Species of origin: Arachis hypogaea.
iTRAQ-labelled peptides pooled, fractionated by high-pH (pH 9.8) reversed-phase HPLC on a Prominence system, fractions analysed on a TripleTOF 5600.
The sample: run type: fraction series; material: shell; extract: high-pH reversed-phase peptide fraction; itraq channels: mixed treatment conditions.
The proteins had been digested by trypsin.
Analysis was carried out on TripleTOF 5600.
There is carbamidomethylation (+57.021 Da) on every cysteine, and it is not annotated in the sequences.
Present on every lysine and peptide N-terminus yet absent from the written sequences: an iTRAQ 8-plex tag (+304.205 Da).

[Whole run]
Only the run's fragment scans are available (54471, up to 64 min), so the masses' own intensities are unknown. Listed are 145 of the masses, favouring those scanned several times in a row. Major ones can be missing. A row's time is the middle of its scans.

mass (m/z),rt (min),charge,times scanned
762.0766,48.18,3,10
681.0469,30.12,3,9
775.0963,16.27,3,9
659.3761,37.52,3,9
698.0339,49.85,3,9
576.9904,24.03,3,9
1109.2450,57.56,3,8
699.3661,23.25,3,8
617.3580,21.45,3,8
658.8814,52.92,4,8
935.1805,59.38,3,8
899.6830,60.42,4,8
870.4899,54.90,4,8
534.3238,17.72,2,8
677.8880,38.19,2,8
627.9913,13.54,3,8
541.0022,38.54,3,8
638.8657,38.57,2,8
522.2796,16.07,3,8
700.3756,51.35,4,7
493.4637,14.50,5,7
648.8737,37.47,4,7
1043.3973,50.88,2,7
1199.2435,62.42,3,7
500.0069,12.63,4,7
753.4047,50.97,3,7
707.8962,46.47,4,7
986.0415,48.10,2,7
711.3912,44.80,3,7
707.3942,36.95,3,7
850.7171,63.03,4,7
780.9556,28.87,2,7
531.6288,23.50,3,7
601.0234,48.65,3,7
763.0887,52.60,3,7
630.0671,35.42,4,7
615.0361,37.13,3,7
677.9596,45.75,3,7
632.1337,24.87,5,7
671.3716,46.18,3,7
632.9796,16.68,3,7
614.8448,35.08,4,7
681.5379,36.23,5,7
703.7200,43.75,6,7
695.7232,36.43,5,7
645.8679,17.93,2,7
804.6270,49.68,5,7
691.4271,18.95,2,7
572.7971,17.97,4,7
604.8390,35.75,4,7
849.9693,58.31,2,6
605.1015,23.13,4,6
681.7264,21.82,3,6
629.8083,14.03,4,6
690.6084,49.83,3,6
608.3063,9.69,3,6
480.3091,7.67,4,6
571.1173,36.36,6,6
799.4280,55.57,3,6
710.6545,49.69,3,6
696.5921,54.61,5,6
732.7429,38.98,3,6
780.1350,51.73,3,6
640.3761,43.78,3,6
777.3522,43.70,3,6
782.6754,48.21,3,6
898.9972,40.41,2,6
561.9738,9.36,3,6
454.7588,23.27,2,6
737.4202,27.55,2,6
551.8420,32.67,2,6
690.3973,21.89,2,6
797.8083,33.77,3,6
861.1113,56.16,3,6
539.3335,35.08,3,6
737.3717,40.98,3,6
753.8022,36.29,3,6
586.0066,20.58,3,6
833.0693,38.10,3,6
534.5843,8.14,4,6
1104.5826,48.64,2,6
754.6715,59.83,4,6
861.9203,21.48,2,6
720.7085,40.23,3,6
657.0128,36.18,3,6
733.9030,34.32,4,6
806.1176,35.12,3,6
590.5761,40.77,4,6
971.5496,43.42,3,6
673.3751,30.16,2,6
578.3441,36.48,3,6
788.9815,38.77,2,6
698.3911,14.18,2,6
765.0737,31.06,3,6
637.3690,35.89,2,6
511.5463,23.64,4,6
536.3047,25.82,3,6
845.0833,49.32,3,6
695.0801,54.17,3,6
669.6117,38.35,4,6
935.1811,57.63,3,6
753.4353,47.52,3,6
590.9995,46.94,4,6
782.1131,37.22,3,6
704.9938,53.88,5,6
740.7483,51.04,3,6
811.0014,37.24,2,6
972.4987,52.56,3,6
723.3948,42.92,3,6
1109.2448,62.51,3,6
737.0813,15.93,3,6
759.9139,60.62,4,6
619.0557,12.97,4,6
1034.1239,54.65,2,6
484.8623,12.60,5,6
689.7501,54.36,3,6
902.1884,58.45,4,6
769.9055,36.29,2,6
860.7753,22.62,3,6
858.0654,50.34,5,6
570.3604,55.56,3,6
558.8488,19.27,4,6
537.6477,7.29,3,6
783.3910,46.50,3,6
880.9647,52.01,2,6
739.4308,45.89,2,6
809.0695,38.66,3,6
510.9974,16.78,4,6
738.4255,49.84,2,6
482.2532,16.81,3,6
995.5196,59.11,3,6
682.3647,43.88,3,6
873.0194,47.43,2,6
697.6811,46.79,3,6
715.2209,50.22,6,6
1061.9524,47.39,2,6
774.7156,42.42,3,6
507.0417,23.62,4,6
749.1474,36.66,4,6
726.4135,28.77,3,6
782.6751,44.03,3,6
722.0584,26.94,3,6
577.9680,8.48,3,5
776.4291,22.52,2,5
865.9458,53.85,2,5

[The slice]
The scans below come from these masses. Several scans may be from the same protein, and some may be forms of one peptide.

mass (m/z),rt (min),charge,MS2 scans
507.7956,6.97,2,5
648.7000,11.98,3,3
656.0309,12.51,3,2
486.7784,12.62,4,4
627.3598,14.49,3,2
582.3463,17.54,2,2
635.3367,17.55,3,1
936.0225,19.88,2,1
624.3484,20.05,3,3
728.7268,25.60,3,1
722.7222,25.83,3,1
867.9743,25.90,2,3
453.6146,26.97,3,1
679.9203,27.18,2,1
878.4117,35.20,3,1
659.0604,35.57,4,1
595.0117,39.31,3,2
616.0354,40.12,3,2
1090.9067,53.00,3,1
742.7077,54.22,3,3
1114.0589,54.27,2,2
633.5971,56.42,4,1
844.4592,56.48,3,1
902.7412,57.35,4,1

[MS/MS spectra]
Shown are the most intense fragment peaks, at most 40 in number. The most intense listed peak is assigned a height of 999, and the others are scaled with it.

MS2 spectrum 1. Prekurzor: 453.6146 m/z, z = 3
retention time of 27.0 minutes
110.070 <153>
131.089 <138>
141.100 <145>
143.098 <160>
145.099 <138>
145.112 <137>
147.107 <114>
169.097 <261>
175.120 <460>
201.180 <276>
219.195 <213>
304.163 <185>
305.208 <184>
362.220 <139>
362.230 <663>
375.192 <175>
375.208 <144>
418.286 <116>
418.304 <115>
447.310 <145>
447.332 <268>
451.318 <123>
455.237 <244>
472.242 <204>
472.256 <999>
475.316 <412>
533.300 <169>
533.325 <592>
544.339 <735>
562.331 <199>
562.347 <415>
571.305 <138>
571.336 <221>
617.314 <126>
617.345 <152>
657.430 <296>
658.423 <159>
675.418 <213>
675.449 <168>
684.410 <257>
Sequences that fit:
  GLSILVPAER 0.99
Protein: Cupin type-1 domain-containing protein (Ahy_A06g027767, A0A445CPS9)
Peak assignments: 169.097 internal PA; 175.120 y1; 304.163 y2; 362.230 b1; 375.192 y3; 447.332 a2; 472.256 y4; 475.316 b2; 544.339 b3-H2O; 562.347 b3; 657.430 b4-H2O; 684.410 y6

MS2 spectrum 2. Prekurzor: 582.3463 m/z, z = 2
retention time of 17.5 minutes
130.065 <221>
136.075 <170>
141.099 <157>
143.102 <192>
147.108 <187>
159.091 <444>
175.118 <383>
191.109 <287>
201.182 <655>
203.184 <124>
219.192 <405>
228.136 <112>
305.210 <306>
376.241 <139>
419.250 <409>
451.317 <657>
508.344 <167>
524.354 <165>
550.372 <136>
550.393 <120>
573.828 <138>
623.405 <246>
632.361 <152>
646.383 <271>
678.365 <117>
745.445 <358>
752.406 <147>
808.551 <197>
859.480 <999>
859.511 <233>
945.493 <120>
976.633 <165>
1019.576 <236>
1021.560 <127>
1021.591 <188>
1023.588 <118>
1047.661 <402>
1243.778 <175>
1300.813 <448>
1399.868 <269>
Sequences that fit:
  NLNVMLR 0.95
Protein: 60S ribosomal protein L4/L1 (A0A075BIU4)
Peak assignments: 175.118 y1; 305.210 cleaved tag; 419.250 b1; 573.828 prec-NH3(2+); 632.361 y5; 646.383 b3; 745.445 b4; 859.480 b5-NH3

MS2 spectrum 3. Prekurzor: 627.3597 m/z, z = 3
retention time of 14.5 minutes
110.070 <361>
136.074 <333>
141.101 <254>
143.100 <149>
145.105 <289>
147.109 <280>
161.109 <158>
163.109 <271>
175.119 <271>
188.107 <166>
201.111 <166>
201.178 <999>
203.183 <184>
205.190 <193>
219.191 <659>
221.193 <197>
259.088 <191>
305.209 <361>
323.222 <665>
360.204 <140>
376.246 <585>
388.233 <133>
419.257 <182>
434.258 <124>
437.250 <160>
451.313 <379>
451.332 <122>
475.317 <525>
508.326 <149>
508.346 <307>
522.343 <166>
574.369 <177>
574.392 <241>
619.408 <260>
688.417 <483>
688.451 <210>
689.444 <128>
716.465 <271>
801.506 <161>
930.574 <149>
Sequences that fit:
  AVVNIEENAQGK 0.99
Protein: Protein kinase domain-containing protein (Ahy_B06g082206, A0A444YN16)
Peak assignments: 305.209 cleaved tag; 376.246 b1; 451.313 y1; 475.317 b2; 508.346 y2; 574.392 b3; 688.417 b4; 801.506 b5; 930.574 b6

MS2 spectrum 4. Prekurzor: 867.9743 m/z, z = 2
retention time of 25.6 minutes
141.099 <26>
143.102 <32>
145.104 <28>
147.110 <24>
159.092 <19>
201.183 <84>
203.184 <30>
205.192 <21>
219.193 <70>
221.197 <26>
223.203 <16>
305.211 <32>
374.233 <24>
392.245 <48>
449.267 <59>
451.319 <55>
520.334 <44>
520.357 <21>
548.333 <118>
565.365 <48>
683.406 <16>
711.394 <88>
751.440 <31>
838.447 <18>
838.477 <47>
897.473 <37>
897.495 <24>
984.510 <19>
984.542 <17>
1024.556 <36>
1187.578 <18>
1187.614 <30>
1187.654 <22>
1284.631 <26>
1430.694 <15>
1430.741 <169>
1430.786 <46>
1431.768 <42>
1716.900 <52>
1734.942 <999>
Sequences that fit:
  SGVYWSWNK 0.99
Protein: NADPH-protochlorophyllide oxidoreductase (Ahy_A03g014818, A0A445DYV9)
Peak assignments: 159.092 Imm-W; 305.211 cleaved tag; 392.245 b1; 449.267 b2; 451.319 y1; 520.334 a3; 548.333 b3; 565.365 y2; 683.406 a4; 711.394 b4; 751.440 y3; 838.477 y4; 897.473 b5; 984.510 b6; 1024.556 y5; 1187.614 y6; 1284.631 b8; 1734.942 prec

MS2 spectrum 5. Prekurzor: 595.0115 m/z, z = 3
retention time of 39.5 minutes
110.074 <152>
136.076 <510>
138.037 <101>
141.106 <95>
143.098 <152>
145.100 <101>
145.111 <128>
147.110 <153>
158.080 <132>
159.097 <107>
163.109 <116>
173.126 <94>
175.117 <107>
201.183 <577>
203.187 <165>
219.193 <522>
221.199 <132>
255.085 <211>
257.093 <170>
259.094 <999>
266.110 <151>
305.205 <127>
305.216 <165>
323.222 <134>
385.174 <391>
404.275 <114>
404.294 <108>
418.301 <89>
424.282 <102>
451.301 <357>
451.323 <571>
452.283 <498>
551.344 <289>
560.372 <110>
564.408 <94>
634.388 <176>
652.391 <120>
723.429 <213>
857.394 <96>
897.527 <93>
Sequences that fit:
  FVTAYGEFLK 0.99
Protein: glycerate dehydrogenase (DS421_19g670680, A0A6B9VGE8)
Peak assignments: 136.076 Imm-Y; 424.282 a1; 452.283 b1; 551.344 b2; 634.388 b3-H2O; 652.391 b3; 723.429 b4; 897.527 y5

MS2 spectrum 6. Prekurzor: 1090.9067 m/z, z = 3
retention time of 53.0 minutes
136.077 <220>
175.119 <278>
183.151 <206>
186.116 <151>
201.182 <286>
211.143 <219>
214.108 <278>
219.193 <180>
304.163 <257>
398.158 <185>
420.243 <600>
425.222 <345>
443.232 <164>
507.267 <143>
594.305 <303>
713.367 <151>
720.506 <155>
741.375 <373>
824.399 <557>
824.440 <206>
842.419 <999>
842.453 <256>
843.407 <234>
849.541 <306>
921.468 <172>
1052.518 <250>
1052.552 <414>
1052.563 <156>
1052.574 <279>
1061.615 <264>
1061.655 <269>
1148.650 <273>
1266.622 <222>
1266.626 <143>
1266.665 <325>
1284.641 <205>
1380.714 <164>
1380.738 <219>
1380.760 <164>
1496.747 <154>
Sequences that fit:
  DSSFTPLMTLYLTDMTSPDEIKR via the M+1 peak 0.99
Protein: Dihydroorotase, mitochondrial (Ahy_A02g008320, A0A445EE54)
Peak assignments: 136.077 Imm-Y; 175.119 y1; 211.143 internal PL; 420.243 b1; 443.232 internal TPLM; 507.267 b2; 594.305 b3; 720.506 y3; 741.375 b4; 824.399 b5-H2O; 842.419 b5; 849.541 y4; 921.468 b6-H2O; 1052.552 b7; 1061.615 y6; 1148.650 y7; 1266.626 b9-H2O; 1284.641 b9; 1380.738 y9

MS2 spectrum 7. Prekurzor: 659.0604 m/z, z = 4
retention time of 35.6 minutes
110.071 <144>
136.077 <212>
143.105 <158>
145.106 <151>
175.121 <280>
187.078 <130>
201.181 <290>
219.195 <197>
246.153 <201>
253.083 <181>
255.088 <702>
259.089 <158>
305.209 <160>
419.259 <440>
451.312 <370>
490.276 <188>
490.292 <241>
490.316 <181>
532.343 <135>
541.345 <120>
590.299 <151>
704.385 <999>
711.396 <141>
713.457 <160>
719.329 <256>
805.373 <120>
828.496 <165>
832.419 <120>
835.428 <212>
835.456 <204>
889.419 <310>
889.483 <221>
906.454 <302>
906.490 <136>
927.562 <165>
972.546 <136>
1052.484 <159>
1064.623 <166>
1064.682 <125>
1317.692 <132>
Sequences that fit:
  NAVDMALADSECYGLENTEAR 0.99
Protein: transaldolase (Ahy_B01g053827, A0A445ASR2)
Peak assignments: 136.077 Imm-Y; 175.121 y1; 246.153 y2; 419.259 b1; 490.292 b2; 590.299 y5; 704.385 b4; 719.329 y6; 832.419 y7; 835.428 b5; 906.454 b6; 1052.484 y9

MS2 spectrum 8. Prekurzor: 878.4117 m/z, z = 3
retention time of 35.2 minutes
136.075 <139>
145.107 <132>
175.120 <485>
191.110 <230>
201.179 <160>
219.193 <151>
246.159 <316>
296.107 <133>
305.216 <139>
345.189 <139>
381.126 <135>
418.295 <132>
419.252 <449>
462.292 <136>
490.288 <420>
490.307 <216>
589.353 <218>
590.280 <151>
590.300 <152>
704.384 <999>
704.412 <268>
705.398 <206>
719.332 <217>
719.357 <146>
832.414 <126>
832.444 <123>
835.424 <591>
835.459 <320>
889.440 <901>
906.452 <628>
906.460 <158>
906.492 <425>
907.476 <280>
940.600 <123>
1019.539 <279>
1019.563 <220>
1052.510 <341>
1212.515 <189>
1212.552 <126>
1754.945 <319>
Same neutral mass as scan 7, in a different charge state and at about the same time. The peaks in common include scan 7's b2, b4, b5, b6, y1, y2, y6 and y7.
Sequences that fit:
  NAVDMALADSECYGLENTEAR 0.99
Protein: transaldolase (Ahy_B01g053827, A0A445ASR2)
Peak assignments: 136.075 Imm-Y; 175.120 y1; 246.159 y2; 419.252 b1; 462.292 a2; 490.288 b2; 589.353 b3; 590.280 y5; 704.384 b4; 719.332 y6; 832.414 y7; 835.424 b5; 889.440 y8; 906.460 b6; 1019.539 b7; 1052.510 y9; 1212.515 y10

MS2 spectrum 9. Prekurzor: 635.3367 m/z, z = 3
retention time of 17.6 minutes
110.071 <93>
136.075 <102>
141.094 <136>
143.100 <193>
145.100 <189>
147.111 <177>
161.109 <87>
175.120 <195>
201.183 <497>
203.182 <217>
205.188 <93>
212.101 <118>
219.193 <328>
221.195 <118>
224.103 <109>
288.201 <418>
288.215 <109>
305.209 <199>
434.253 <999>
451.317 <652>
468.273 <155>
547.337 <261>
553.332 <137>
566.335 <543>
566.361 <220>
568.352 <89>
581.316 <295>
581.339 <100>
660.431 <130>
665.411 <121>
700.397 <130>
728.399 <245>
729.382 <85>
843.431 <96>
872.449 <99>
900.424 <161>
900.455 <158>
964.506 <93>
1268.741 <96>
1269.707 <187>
Sequences that fit:
  EFFN[+0.9840]GPNQVDK 0.98
Protein: VHS domain-containing protein (Ahy_A05g024876, A0A445D6X5)
Peak assignments: 212.101 internal PN; 305.209 cleaved tag; 434.253 b1; 451.317 y1; 553.332 a2; 566.335 y2; 581.316 b2; 665.411 y3; 700.397 a3; 728.399 b3; 843.431 b4; 900.455 b5

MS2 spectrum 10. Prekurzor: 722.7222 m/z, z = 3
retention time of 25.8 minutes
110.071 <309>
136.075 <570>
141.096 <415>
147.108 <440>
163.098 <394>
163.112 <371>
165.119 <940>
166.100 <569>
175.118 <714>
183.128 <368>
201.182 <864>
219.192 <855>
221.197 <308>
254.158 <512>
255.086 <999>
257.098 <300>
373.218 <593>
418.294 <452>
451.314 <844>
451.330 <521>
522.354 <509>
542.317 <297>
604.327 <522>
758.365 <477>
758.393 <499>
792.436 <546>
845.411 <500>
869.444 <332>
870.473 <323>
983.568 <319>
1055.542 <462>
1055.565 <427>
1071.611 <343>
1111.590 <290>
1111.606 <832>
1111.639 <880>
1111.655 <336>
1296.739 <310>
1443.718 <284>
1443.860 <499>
Sequences that fit:
  DRFFLQPLSPSEAAQR 0.90
Protein: 16 kDa subunit of oxygen evolving system of photosystem II (Ahy_A02g009518, A0A445EH87)
Peak assignments: 175.118 y1; 758.393 y7; 845.411 y8; 870.473 b4; 983.568 b5; 1055.542 y10; 1111.606 b6

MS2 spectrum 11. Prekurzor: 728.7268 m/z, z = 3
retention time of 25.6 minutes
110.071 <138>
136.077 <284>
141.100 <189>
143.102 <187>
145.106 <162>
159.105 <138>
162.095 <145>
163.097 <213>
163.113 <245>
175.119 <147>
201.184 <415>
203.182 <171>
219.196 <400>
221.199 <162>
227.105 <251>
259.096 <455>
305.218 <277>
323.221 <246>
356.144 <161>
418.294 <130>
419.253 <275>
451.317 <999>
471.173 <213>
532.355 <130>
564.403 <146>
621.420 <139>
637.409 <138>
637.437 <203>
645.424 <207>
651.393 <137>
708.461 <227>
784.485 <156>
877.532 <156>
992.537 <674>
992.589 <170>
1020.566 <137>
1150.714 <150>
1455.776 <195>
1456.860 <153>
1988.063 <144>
Sequences that fit:
  NLLTMDPEEEASVK 0.90
Protein: CNNM transmembrane domain-containing protein (Ahy_A02g005788, A0A445E7U0)
Peak assignments: 356.144 internal PEE; 419.253 b1; 451.317 y1; 471.173 internal DPEE; 637.409 y3; 645.424 b3; 708.461 y4; 992.537 b6

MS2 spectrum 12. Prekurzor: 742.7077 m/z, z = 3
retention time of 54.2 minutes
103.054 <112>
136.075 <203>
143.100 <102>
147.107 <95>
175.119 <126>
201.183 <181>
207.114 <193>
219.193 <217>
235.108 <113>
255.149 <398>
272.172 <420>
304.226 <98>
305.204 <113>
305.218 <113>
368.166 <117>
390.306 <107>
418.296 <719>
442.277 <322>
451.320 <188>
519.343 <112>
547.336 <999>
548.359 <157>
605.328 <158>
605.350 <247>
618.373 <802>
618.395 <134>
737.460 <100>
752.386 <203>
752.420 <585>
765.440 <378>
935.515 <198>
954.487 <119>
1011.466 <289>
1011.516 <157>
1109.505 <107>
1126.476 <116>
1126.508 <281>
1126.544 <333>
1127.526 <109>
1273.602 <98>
Sequences that fit:
  LEAFTSFN[+0.9840]GSDFYGLPR 0.85
Protein: Dihydroorotase, mitochondrial (Ahy_A02g008320, A0A445EE54)
Peak assignments: 136.075 Imm-Y; 175.119 y1; 207.114 internal SF-CO; 235.108 internal SF; 255.149 y2-NH3; 272.172 y2; 390.306 a1; 418.296 b1; 442.277 y4; 519.343 a2; 547.336 b2; 605.350 y5; 618.373 b3; 752.420 y6; 765.440 b4; 935.515 b6-H2O; 954.487 y8; 1109.505 y10-NH3; 1126.508 y10; 1273.602 y11

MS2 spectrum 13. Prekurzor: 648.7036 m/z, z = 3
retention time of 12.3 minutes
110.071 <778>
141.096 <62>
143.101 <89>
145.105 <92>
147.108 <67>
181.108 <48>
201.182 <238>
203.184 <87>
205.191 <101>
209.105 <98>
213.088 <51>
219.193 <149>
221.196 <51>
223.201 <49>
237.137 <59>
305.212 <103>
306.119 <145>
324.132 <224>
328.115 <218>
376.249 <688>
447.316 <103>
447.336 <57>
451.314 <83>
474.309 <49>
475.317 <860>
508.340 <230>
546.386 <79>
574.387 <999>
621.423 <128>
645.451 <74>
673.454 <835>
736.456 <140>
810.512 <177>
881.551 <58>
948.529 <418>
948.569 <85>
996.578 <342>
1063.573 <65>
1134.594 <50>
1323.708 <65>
Sequences that fit:
  AVVVHADPDDLGK 0.99
Protein: Superoxide dismutase [Cu-Zn] (Ahy_B06g081134, Q1HDS7)
Peak assignments: 110.071 Imm-H; 181.108 internal HA-CO; 209.105 internal HA; 213.088 internal DP; 237.137 internal VH; 305.212 cleaved tag; 324.132 internal HAD; 328.115 internal DPD; 376.249 b1; 451.314 y1; 475.317 b2; 508.340 y2; 546.386 a3; 574.387 b3; 621.423 y3; 673.454 b4; 736.456 y4; 810.512 b5; 881.551 b6; 948.529 y6; 996.578 b7; 1134.594 y8

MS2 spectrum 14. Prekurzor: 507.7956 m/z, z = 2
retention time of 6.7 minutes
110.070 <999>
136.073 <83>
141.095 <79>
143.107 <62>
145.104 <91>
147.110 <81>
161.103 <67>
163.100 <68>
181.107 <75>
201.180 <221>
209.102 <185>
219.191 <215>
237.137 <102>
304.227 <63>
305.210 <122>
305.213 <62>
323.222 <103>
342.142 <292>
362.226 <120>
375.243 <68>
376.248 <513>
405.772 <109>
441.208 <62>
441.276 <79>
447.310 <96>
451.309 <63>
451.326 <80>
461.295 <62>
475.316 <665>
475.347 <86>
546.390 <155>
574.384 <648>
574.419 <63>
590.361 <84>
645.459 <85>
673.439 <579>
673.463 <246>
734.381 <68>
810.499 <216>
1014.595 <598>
Relative to scan 13, this peptide measures about 929.51 Da lighter. Shared peaks include that scan's b1, b2 and b3.
Sequences that fit:
  AVVVHAD 0.99
Protein: Superoxide dismutase [Cu-Zn] (Ahy_B06g081134, Q1HDS7)
Peak assignments: 110.070 Imm-H; 181.107 internal HA-CO; 209.102 internal HA; 305.210 cleaved tag; 342.142 y3; 376.248 b1; 441.208 y4; 441.276 b6(2+); 475.316 b2; 546.390 a3; 574.384 b3

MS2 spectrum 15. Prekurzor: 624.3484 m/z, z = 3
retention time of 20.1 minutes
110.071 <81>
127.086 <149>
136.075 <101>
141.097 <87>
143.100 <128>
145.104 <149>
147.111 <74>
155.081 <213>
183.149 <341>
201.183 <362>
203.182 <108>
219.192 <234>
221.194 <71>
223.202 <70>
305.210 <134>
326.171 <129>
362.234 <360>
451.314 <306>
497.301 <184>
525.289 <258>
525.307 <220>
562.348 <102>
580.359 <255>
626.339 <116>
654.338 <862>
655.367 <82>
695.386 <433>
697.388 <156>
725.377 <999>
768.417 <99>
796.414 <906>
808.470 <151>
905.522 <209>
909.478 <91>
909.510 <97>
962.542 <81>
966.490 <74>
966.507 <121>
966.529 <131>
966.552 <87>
Sequences that fit:
  GYEAALGPIDEK 0.99
Protein: Subtilisin-like protease SBT1.7 (Ahy_B06g085930, A0A444YW37)
Peak assignments: 127.086 internal GP-CO; 136.075 Imm-Y; 155.081 internal GP; 305.210 cleaved tag; 326.171 internal PID; 362.234 b1; 451.314 y1; 497.301 a2; 525.289 b2; 562.348 y2-H2O; 580.359 y2; 626.339 a3; 654.338 b3; 695.386 y3; 725.377 b4; 768.417 a5; 796.414 b5; 808.470 y4; 905.522 y5; 962.542 y6; 966.529 b7

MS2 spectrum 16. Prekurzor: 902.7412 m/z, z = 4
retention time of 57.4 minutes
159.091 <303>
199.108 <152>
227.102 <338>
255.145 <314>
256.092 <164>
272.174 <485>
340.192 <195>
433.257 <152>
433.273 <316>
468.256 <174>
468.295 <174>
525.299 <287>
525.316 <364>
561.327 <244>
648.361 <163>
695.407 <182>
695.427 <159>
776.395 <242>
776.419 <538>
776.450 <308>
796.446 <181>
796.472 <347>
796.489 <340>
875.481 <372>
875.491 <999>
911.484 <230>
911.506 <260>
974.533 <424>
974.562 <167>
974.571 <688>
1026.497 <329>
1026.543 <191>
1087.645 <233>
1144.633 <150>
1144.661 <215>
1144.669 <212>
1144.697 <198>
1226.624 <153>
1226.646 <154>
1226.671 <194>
Sequences that fit:
  QQSQVVIGVIDTGVWPELQSLDDTGLGPVPR 0.99
Protein: Subtilisin-like protease SBT1.7 (Ahy_B06g085930, A0A444YW37)
Peak assignments: 159.091 Imm-W; 199.108 internal PE-CO; 227.102 internal PE; 255.145 y2-NH3; 272.174 y2; 433.273 b1; 468.295 y4; 525.316 y5; 561.327 b2; 648.361 b3; 695.427 y7; 776.419 b4; 796.472 y8; 875.491 b5; 911.484 y9; 974.562 b6; 1087.645 b7; 1144.661 b8; 1226.646 y12

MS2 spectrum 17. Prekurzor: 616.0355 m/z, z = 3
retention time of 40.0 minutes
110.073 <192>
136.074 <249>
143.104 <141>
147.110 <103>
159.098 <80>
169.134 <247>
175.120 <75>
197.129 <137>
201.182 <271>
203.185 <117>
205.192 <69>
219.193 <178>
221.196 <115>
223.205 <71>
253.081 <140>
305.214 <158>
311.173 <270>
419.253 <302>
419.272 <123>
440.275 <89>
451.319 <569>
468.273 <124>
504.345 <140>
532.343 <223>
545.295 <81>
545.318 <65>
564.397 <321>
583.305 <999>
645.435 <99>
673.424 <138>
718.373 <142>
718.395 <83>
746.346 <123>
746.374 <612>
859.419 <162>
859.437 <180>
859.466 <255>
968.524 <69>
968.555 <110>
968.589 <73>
Sequences that fit:
  YDYIPVNLLK 0.99
Protein: glutathione transferase (Ahy_B01g056246, A0A445AYF7)
Peak assignments: 136.074 Imm-Y; 169.134 internal PV-CO; 197.129 internal PV; 305.214 cleaved tag; 311.173 internal PVN; 440.275 a1; 451.319 y1; 468.273 b1; 564.397 y2; 583.305 b2; 718.373 a3; 746.374 b3; 859.437 b4

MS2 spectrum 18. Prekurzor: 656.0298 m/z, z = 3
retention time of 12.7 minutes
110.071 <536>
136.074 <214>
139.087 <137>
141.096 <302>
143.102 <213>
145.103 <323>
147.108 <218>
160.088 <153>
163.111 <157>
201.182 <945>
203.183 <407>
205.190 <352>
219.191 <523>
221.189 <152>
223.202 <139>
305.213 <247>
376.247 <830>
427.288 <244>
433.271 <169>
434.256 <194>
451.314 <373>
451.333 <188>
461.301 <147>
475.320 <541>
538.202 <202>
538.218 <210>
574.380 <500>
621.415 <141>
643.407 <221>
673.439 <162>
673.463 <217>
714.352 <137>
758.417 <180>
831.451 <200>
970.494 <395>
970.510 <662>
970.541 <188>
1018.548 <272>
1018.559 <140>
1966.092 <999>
Relative to scan 13, this peptide measures about 21.98 Da heavier. The peaks in common include scan 13's b1, b2, b3, b4, y1 and y3. Shifted by that mass: scan 13's y6 to 970.510.
Sequences that fit:
  AVVVHADPDDLGK, carrying a sodium ion in place of a proton (+21.982 Da) at an undetermined site 0.90
Protein: Superoxide dismutase [Cu-Zn] (Ahy_B06g081134, Q1HDS7)
Peak assignments: 110.071 Imm-H; 305.213 cleaved tag; 376.247 b1; 451.314 y1; 475.320 b2; 574.380 b3; 621.415 y3; 673.463 b4; 970.510 y6

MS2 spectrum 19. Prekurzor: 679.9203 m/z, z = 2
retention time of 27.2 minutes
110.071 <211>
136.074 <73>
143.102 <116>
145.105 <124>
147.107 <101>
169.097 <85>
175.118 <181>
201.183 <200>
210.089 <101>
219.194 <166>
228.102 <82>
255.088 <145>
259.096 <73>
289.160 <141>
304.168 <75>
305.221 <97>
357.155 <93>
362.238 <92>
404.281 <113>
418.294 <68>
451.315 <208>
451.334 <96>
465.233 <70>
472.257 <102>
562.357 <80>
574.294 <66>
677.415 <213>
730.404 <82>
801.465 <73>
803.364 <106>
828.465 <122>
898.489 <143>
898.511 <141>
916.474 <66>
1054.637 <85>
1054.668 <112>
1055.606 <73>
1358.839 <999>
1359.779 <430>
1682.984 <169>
The same neutral mass as scan 1, at another charge and at about the same time. The peaks in common include that scan's b1, b3, y1 and y4.
Sequences that fit:
  GLSILVPAER 0.90
Protein: Cupin type-1 domain-containing protein (Ahy_A06g027767, A0A445CPS9)
Peak assignments: 175.118 y1; 362.238 b1; 472.257 y4; 562.357 b3; 1358.839 prec

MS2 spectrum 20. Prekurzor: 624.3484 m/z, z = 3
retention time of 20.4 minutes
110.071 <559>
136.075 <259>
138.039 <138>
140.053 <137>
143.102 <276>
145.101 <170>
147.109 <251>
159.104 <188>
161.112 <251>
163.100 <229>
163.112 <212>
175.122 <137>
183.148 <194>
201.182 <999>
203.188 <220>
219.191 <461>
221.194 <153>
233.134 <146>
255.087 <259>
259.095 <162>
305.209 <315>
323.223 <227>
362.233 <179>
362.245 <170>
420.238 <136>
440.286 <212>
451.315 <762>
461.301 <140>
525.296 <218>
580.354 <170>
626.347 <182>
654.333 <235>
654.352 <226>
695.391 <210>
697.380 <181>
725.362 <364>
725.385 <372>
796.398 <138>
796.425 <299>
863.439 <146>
Same precursor as scan 15 and at about the same time. Recurring here: that scan's b1, b2, b3, b4, b5, y1, y2 and y3.
Sequences that fit:
  GYEAALGPIDEK 0.99
Protein: Subtilisin-like protease SBT1.7 (Ahy_B06g085930, A0A444YW37)
Peak assignments: 136.075 Imm-Y; 305.209 cleaved tag; 362.233 b1; 451.315 y1; 525.296 b2; 580.354 y2; 626.347 a3; 654.333 b3; 695.391 y3; 697.380 a4; 725.385 b4; 796.425 b5

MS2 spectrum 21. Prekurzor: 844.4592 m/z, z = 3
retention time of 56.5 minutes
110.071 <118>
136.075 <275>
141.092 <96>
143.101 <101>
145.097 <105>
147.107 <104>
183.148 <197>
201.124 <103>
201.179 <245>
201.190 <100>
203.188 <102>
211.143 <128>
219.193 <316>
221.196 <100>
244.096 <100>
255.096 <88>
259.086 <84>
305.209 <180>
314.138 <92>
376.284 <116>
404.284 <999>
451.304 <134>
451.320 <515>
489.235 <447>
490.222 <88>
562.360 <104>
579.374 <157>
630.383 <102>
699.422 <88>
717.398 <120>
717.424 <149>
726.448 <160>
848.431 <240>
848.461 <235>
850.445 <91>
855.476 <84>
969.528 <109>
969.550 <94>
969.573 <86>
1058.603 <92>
Sequences that fit:
  VPESMPLYDILNEFQK 0.99
Protein: CNNM transmembrane domain-containing protein (Ahy_A02g005788, A0A445E7U0)
Peak assignments: 136.075 Imm-Y; 183.148 internal PL-CO; 211.143 internal PL; 314.138 internal PES; 376.284 a1; 404.284 b1; 451.320 y1; 489.235 internal PLYD; 562.360 y2-NH3; 579.374 y2; 630.383 b3; 717.398 b4; 726.448 y3; 848.461 b5; 855.476 y4; 969.528 y5; 1058.603 b7

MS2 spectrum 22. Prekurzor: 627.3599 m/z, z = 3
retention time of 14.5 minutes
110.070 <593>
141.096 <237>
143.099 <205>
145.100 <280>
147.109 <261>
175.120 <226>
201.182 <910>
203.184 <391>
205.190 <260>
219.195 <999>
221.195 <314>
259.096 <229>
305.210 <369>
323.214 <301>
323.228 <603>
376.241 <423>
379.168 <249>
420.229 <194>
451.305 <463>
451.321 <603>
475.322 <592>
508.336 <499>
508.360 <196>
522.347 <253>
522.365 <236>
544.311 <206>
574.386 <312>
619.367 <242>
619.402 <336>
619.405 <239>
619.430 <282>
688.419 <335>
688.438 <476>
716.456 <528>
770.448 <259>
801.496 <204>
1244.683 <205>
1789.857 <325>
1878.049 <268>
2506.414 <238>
The same precursor as scan 3 and at about the same time. Shared peaks include scan 3's b2, b3, y1 and y2.
Sequences that fit:
  AVVNIEENAQGK 0.99
Protein: Protein kinase domain-containing protein (Ahy_B06g082206, A0A444YN16)
Peak assignments: 451.321 y1; 475.322 b2; 508.336 y2; 574.386 b3; 619.367 y3-NH3; 688.438 b4; 1244.683 b9

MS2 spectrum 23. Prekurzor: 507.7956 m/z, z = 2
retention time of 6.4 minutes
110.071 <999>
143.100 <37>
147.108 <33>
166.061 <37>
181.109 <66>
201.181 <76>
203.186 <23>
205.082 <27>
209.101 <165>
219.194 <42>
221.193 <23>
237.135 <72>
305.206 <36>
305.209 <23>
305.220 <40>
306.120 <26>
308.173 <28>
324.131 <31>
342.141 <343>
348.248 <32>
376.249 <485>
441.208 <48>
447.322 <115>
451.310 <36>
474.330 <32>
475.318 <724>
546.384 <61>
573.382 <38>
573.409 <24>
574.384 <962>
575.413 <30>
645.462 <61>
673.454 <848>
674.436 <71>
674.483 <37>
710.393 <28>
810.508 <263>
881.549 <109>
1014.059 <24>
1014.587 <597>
The same precursor as scan 14 and at about the same time. Shared peaks include scan 14's b1, b2, b3, y3 and y4.
Sequences that fit:
  AVVVHAD 0.99
Protein: Superoxide dismutase [Cu-Zn] (Ahy_B06g081134, Q1HDS7)
Peak assignments: 110.071 Imm-H; 181.109 internal HA-CO; 205.082 y2; 209.101 internal HA; 237.135 internal VH; 308.173 internal VHA; 324.131 y3-H2O; 342.141 y3; 376.249 b1; 441.208 y4; 447.322 a2; 475.318 b2; 574.384 b3; 645.462 a4; 673.454 b4; 810.508 b5; 881.549 b6; 1014.587 prec

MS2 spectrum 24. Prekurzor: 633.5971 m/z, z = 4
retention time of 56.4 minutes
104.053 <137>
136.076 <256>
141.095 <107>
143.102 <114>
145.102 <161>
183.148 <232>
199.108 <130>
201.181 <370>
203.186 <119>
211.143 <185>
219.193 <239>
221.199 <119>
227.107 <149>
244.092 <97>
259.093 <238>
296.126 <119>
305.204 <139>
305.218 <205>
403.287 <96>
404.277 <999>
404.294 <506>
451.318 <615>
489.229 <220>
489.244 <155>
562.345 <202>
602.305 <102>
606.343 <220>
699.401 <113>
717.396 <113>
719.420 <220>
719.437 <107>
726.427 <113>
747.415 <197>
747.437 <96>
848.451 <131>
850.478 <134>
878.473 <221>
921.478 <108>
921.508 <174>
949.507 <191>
Same neutral mass as scan 21, at another charge and at about the same time. Shared peaks include scan 21's b1, b4, b5 and y1.
Sequences that fit:
  VPESMPLYDILNEFQK 0.90
Protein: CNNM transmembrane domain-containing protein (Ahy_A02g005788, A0A445E7U0)
Peak assignments: 104.053 Imm-M; 136.076 Imm-Y; 404.277 b1; 451.318 y1; 562.345 y2-NH3; 699.401 b4-H2O; 717.396 b4; 848.451 b5

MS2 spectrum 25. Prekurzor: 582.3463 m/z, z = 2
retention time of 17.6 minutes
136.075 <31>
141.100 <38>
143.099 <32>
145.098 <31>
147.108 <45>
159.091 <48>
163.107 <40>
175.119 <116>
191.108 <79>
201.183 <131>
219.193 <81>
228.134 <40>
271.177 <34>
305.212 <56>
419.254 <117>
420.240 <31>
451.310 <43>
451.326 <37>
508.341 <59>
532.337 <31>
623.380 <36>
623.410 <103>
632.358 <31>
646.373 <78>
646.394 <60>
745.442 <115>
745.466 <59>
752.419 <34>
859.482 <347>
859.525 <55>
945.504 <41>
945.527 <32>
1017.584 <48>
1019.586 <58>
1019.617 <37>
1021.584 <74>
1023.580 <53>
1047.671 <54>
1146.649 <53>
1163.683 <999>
The same precursor as scan 2 and at about the same time. Recurring here: scan 2's b1, b3, b4, y1 and y5.
Sequences that fit:
  NLNVMLR 0.90
Protein: 60S ribosomal protein L4/L1 (A0A075BIU4)
Peak assignments: 175.119 y1; 271.177 y2-NH3; 305.212 cleaved tag; 419.254 b1; 532.337 b2; 632.358 y5; 646.373 b3; 745.442 b4; 1163.683 prec

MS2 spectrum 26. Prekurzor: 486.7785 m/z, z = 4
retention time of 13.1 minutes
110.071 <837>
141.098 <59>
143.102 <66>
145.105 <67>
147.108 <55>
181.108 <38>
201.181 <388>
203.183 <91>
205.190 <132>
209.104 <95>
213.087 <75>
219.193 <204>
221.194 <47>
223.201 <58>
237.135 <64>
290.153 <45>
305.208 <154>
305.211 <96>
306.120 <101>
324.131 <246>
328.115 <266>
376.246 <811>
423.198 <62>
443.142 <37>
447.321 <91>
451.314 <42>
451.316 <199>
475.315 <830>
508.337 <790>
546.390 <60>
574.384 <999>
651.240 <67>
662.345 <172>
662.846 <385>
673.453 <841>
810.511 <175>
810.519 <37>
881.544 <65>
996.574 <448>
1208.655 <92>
The same neutral mass as scan 13, in a different charge state. Recurring here: scan 13's b2, b3, b4, b5, b6, b7, y1 and y2.
Sequences that fit:
  AVVVHADPDDLGK 0.99
Protein: Superoxide dismutase [Cu-Zn] (Ahy_B06g081134, Q1HDS7)
Peak assignments: 110.071 Imm-H; 181.108 internal HA-CO; 209.104 internal HA; 213.087 internal DP; 237.135 internal VH; 305.211 cleaved tag; 324.131 internal HAD; 328.115 internal DPD; 376.246 b1; 423.198 internal VHAD; 443.142 internal DPDD; 447.321 a2; 451.316 y1; 475.315 b2; 508.337 y2; 546.390 a3; 574.384 b3; 662.345 b10(2+); 673.453 b4; 810.511 b5; 881.544 b6; 996.574 b7; 1208.655 b9

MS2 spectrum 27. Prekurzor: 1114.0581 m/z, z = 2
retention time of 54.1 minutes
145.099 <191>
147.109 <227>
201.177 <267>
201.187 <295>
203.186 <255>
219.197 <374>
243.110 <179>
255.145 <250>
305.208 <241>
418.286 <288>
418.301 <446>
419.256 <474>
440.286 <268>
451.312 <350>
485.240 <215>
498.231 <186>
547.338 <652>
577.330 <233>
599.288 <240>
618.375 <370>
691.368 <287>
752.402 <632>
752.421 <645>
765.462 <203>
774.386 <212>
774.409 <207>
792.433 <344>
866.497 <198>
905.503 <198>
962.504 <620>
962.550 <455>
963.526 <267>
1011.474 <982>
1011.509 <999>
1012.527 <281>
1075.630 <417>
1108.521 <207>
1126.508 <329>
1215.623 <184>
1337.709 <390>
Sequences that fit:
  LEAFTSFN[+0.9840]GSDFYGLPR via the M+1 peak 0.80
Protein: Dihydroorotase, mitochondrial (Ahy_A02g008320, A0A445EE54), if the peptide is right
Peak assignments: 255.145 y2-NH3; 418.301 b1; 547.338 b2; 618.375 b3; 752.402 y6; 866.497 b5; 1011.474 y9; 1108.521 y10-H2O; 1126.508 y10; 1215.623 b8

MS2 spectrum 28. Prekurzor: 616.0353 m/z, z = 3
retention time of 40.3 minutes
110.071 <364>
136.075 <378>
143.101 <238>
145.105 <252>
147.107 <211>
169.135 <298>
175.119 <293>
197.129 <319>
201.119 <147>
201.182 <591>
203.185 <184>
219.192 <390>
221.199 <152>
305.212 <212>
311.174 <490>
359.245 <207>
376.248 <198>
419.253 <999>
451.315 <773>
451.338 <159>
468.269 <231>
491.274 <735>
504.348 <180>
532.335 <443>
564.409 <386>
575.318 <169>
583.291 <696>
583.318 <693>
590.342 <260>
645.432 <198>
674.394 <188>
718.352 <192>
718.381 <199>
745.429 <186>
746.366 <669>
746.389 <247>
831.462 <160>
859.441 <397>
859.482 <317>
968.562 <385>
The same precursor as scan 17 and at about the same time. Recurring here: scan 17's b1, b2, b3, b4, y1 and y2.
Sequences that fit:
  YDYIPVNLLK 0.99
Protein: glutathione transferase (Ahy_B01g056246, A0A445AYF7)
Peak assignments: 136.075 Imm-Y; 305.212 cleaved tag; 451.315 y1; 468.269 b1; 564.409 y2; 583.291 b2; 718.381 a3; 746.366 b3; 859.441 b4

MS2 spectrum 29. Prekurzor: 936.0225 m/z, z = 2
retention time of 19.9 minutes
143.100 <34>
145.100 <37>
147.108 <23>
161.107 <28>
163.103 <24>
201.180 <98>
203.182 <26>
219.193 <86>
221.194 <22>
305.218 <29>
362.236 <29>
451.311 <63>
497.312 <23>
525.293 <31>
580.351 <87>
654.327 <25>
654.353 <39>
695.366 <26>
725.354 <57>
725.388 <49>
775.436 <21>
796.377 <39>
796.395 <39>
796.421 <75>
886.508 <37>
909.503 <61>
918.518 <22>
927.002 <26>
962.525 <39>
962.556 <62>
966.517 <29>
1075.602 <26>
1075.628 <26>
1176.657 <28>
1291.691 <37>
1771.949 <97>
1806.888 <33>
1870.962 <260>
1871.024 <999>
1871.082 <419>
The same neutral mass as scan 15, in a different charge state and at about the same time. The peaks in common include scan 15's b2, b3, b4, b5, b7, y1, y2 and y6.
Sequences that fit:
  GYEAALGPIDEK 0.99
Protein: Subtilisin-like protease SBT1.7 (Ahy_B06g085930, A0A444YW37)
Peak assignments: 362.236 b1; 451.311 y1; 497.312 a2; 525.293 b2; 580.351 y2; 654.353 b3; 725.388 b4; 796.421 b5; 909.503 b6; 927.002 prec-H2O(2+); 962.556 y6; 966.517 b7; 1075.628 y7; 1176.657 b9; 1291.691 b10

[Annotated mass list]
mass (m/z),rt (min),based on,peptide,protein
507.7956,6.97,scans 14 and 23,AVVVHAD,Superoxide dismutase [Cu-Zn] (Q1HDS7)
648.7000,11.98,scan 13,AVVVHADPDDLGK,Superoxide dismutase [Cu-Zn] (Q1HDS7)
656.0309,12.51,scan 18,"AVVVHADPDDLGK, carrying a sodium ion in place of a proton (+21.982 Da) at an undetermined site",Superoxide dismutase [Cu-Zn] (Q1HDS7)
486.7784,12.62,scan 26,AVVVHADPDDLGK,Superoxide dismutase [Cu-Zn] (Q1HDS7)
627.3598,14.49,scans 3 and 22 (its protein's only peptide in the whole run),AVVNIEENAQGK,Protein kinase domain-containing protein (A0A444YN16) (rests on one peptide)
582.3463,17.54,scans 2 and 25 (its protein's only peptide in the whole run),NLNVMLR,60S ribosomal protein L4/L1 (A0A075BIU4) (rests on one peptide)
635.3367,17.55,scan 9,EFFN[+0.9840]GPNQVDK,VHS domain-containing protein (A0A445D6X5)
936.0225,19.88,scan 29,GYEAALGPIDEK,Subtilisin-like protease SBT1.7 (A0A444YW37)
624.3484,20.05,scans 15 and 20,GYEAALGPIDEK,Subtilisin-like protease SBT1.7 (A0A444YW37)
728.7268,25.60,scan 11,NLLTMDPEEEASVK,CNNM transmembrane domain-containing protein (A0A445E7U0)
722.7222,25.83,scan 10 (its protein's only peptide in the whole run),DRFFLQPLSPSEAAQR,16 kDa subunit of oxygen evolving system of photosystem II (A0A445EH87) (rests on one peptide)
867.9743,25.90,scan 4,SGVYWSWNK,NADPH-protochlorophyllide oxidoreductase (A0A445DYV9)
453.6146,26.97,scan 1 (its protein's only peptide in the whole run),GLSILVPAER,Cupin type-1 domain-containing protein (A0A445CPS9) (rests on one peptide)
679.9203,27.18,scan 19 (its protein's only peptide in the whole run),GLSILVPAER,Cupin type-1 domain-containing protein (A0A445CPS9) (rests on one peptide)
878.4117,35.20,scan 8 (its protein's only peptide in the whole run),NAVDMALADSECYGLENTEAR,transaldolase (A0A445ASR2) (rests on one peptide)
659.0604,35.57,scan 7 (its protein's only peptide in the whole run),NAVDMALADSECYGLENTEAR,transaldolase (A0A445ASR2) (rests on one peptide)
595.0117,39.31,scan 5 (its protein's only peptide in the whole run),FVTAYGEFLK,glycerate dehydrogenase (A0A6B9VGE8) (rests on one peptide)
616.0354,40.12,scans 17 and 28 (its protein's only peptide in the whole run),YDYIPVNLLK,glutathione transferase (A0A445AYF7) (rests on one peptide)
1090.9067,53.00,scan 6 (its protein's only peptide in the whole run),DSSFTPLMTLYLTDMTSPDEIKR via the M+1 peak,"Dihydroorotase, mitochondrial (A0A445EE54) (rests on one peptide)"
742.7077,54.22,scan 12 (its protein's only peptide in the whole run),LEAFTSFN[+0.9840]GSDFYGLPR,"Dihydroorotase, mitochondrial (A0A445EE54) (rests on one peptide)"
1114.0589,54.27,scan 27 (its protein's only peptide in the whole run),LEAFTSFN[+0.9840]GSDFYGLPR via the M+1 peak (uncertain),"Dihydroorotase, mitochondrial (A0A445EE54), if the peptide is right (rests on one peptide)"
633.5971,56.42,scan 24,VPESMPLYDILNEFQK,CNNM transmembrane domain-containing protein (A0A445E7U0)
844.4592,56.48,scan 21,VPESMPLYDILNEFQK,CNNM transmembrane domain-containing protein (A0A445E7U0)
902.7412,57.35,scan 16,QQSQVVIGVIDTGVWPELQSLDDTGLGPVPR,Subtilisin-like protease SBT1.7 (A0A444YW37)

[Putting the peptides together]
- Scans 6 and 12: 2 peptides of Dihydroorotase, mitochondrial (Ahy_A02g008320, A0A445EE54). These scans cover residues 120-142 and 344-360 of its 401 residues. Scan 27 may belong here too.
- Scans 11, 21 and 24: 2 peptides of CNNM transmembrane domain-containing protein (Ahy_A02g005788, A0A445E7U0). These scans cover residues 259-272 and 282-297 of its 425 residues.
- Scans 13, 14, 18, 23 and 26: 2 peptides of Superoxide dismutase [Cu-Zn] (Ahy_B06g081134, Q1HDS7). These scans cover residues 115-127 of its 152 residues.
- Scans 15, 16, 20 and 29: 2 peptides of Subtilisin-like protease SBT1.7 (Ahy_B06g085930, A0A444YW37). These scans cover residues 131-161 and 191-202 of its 768 residues.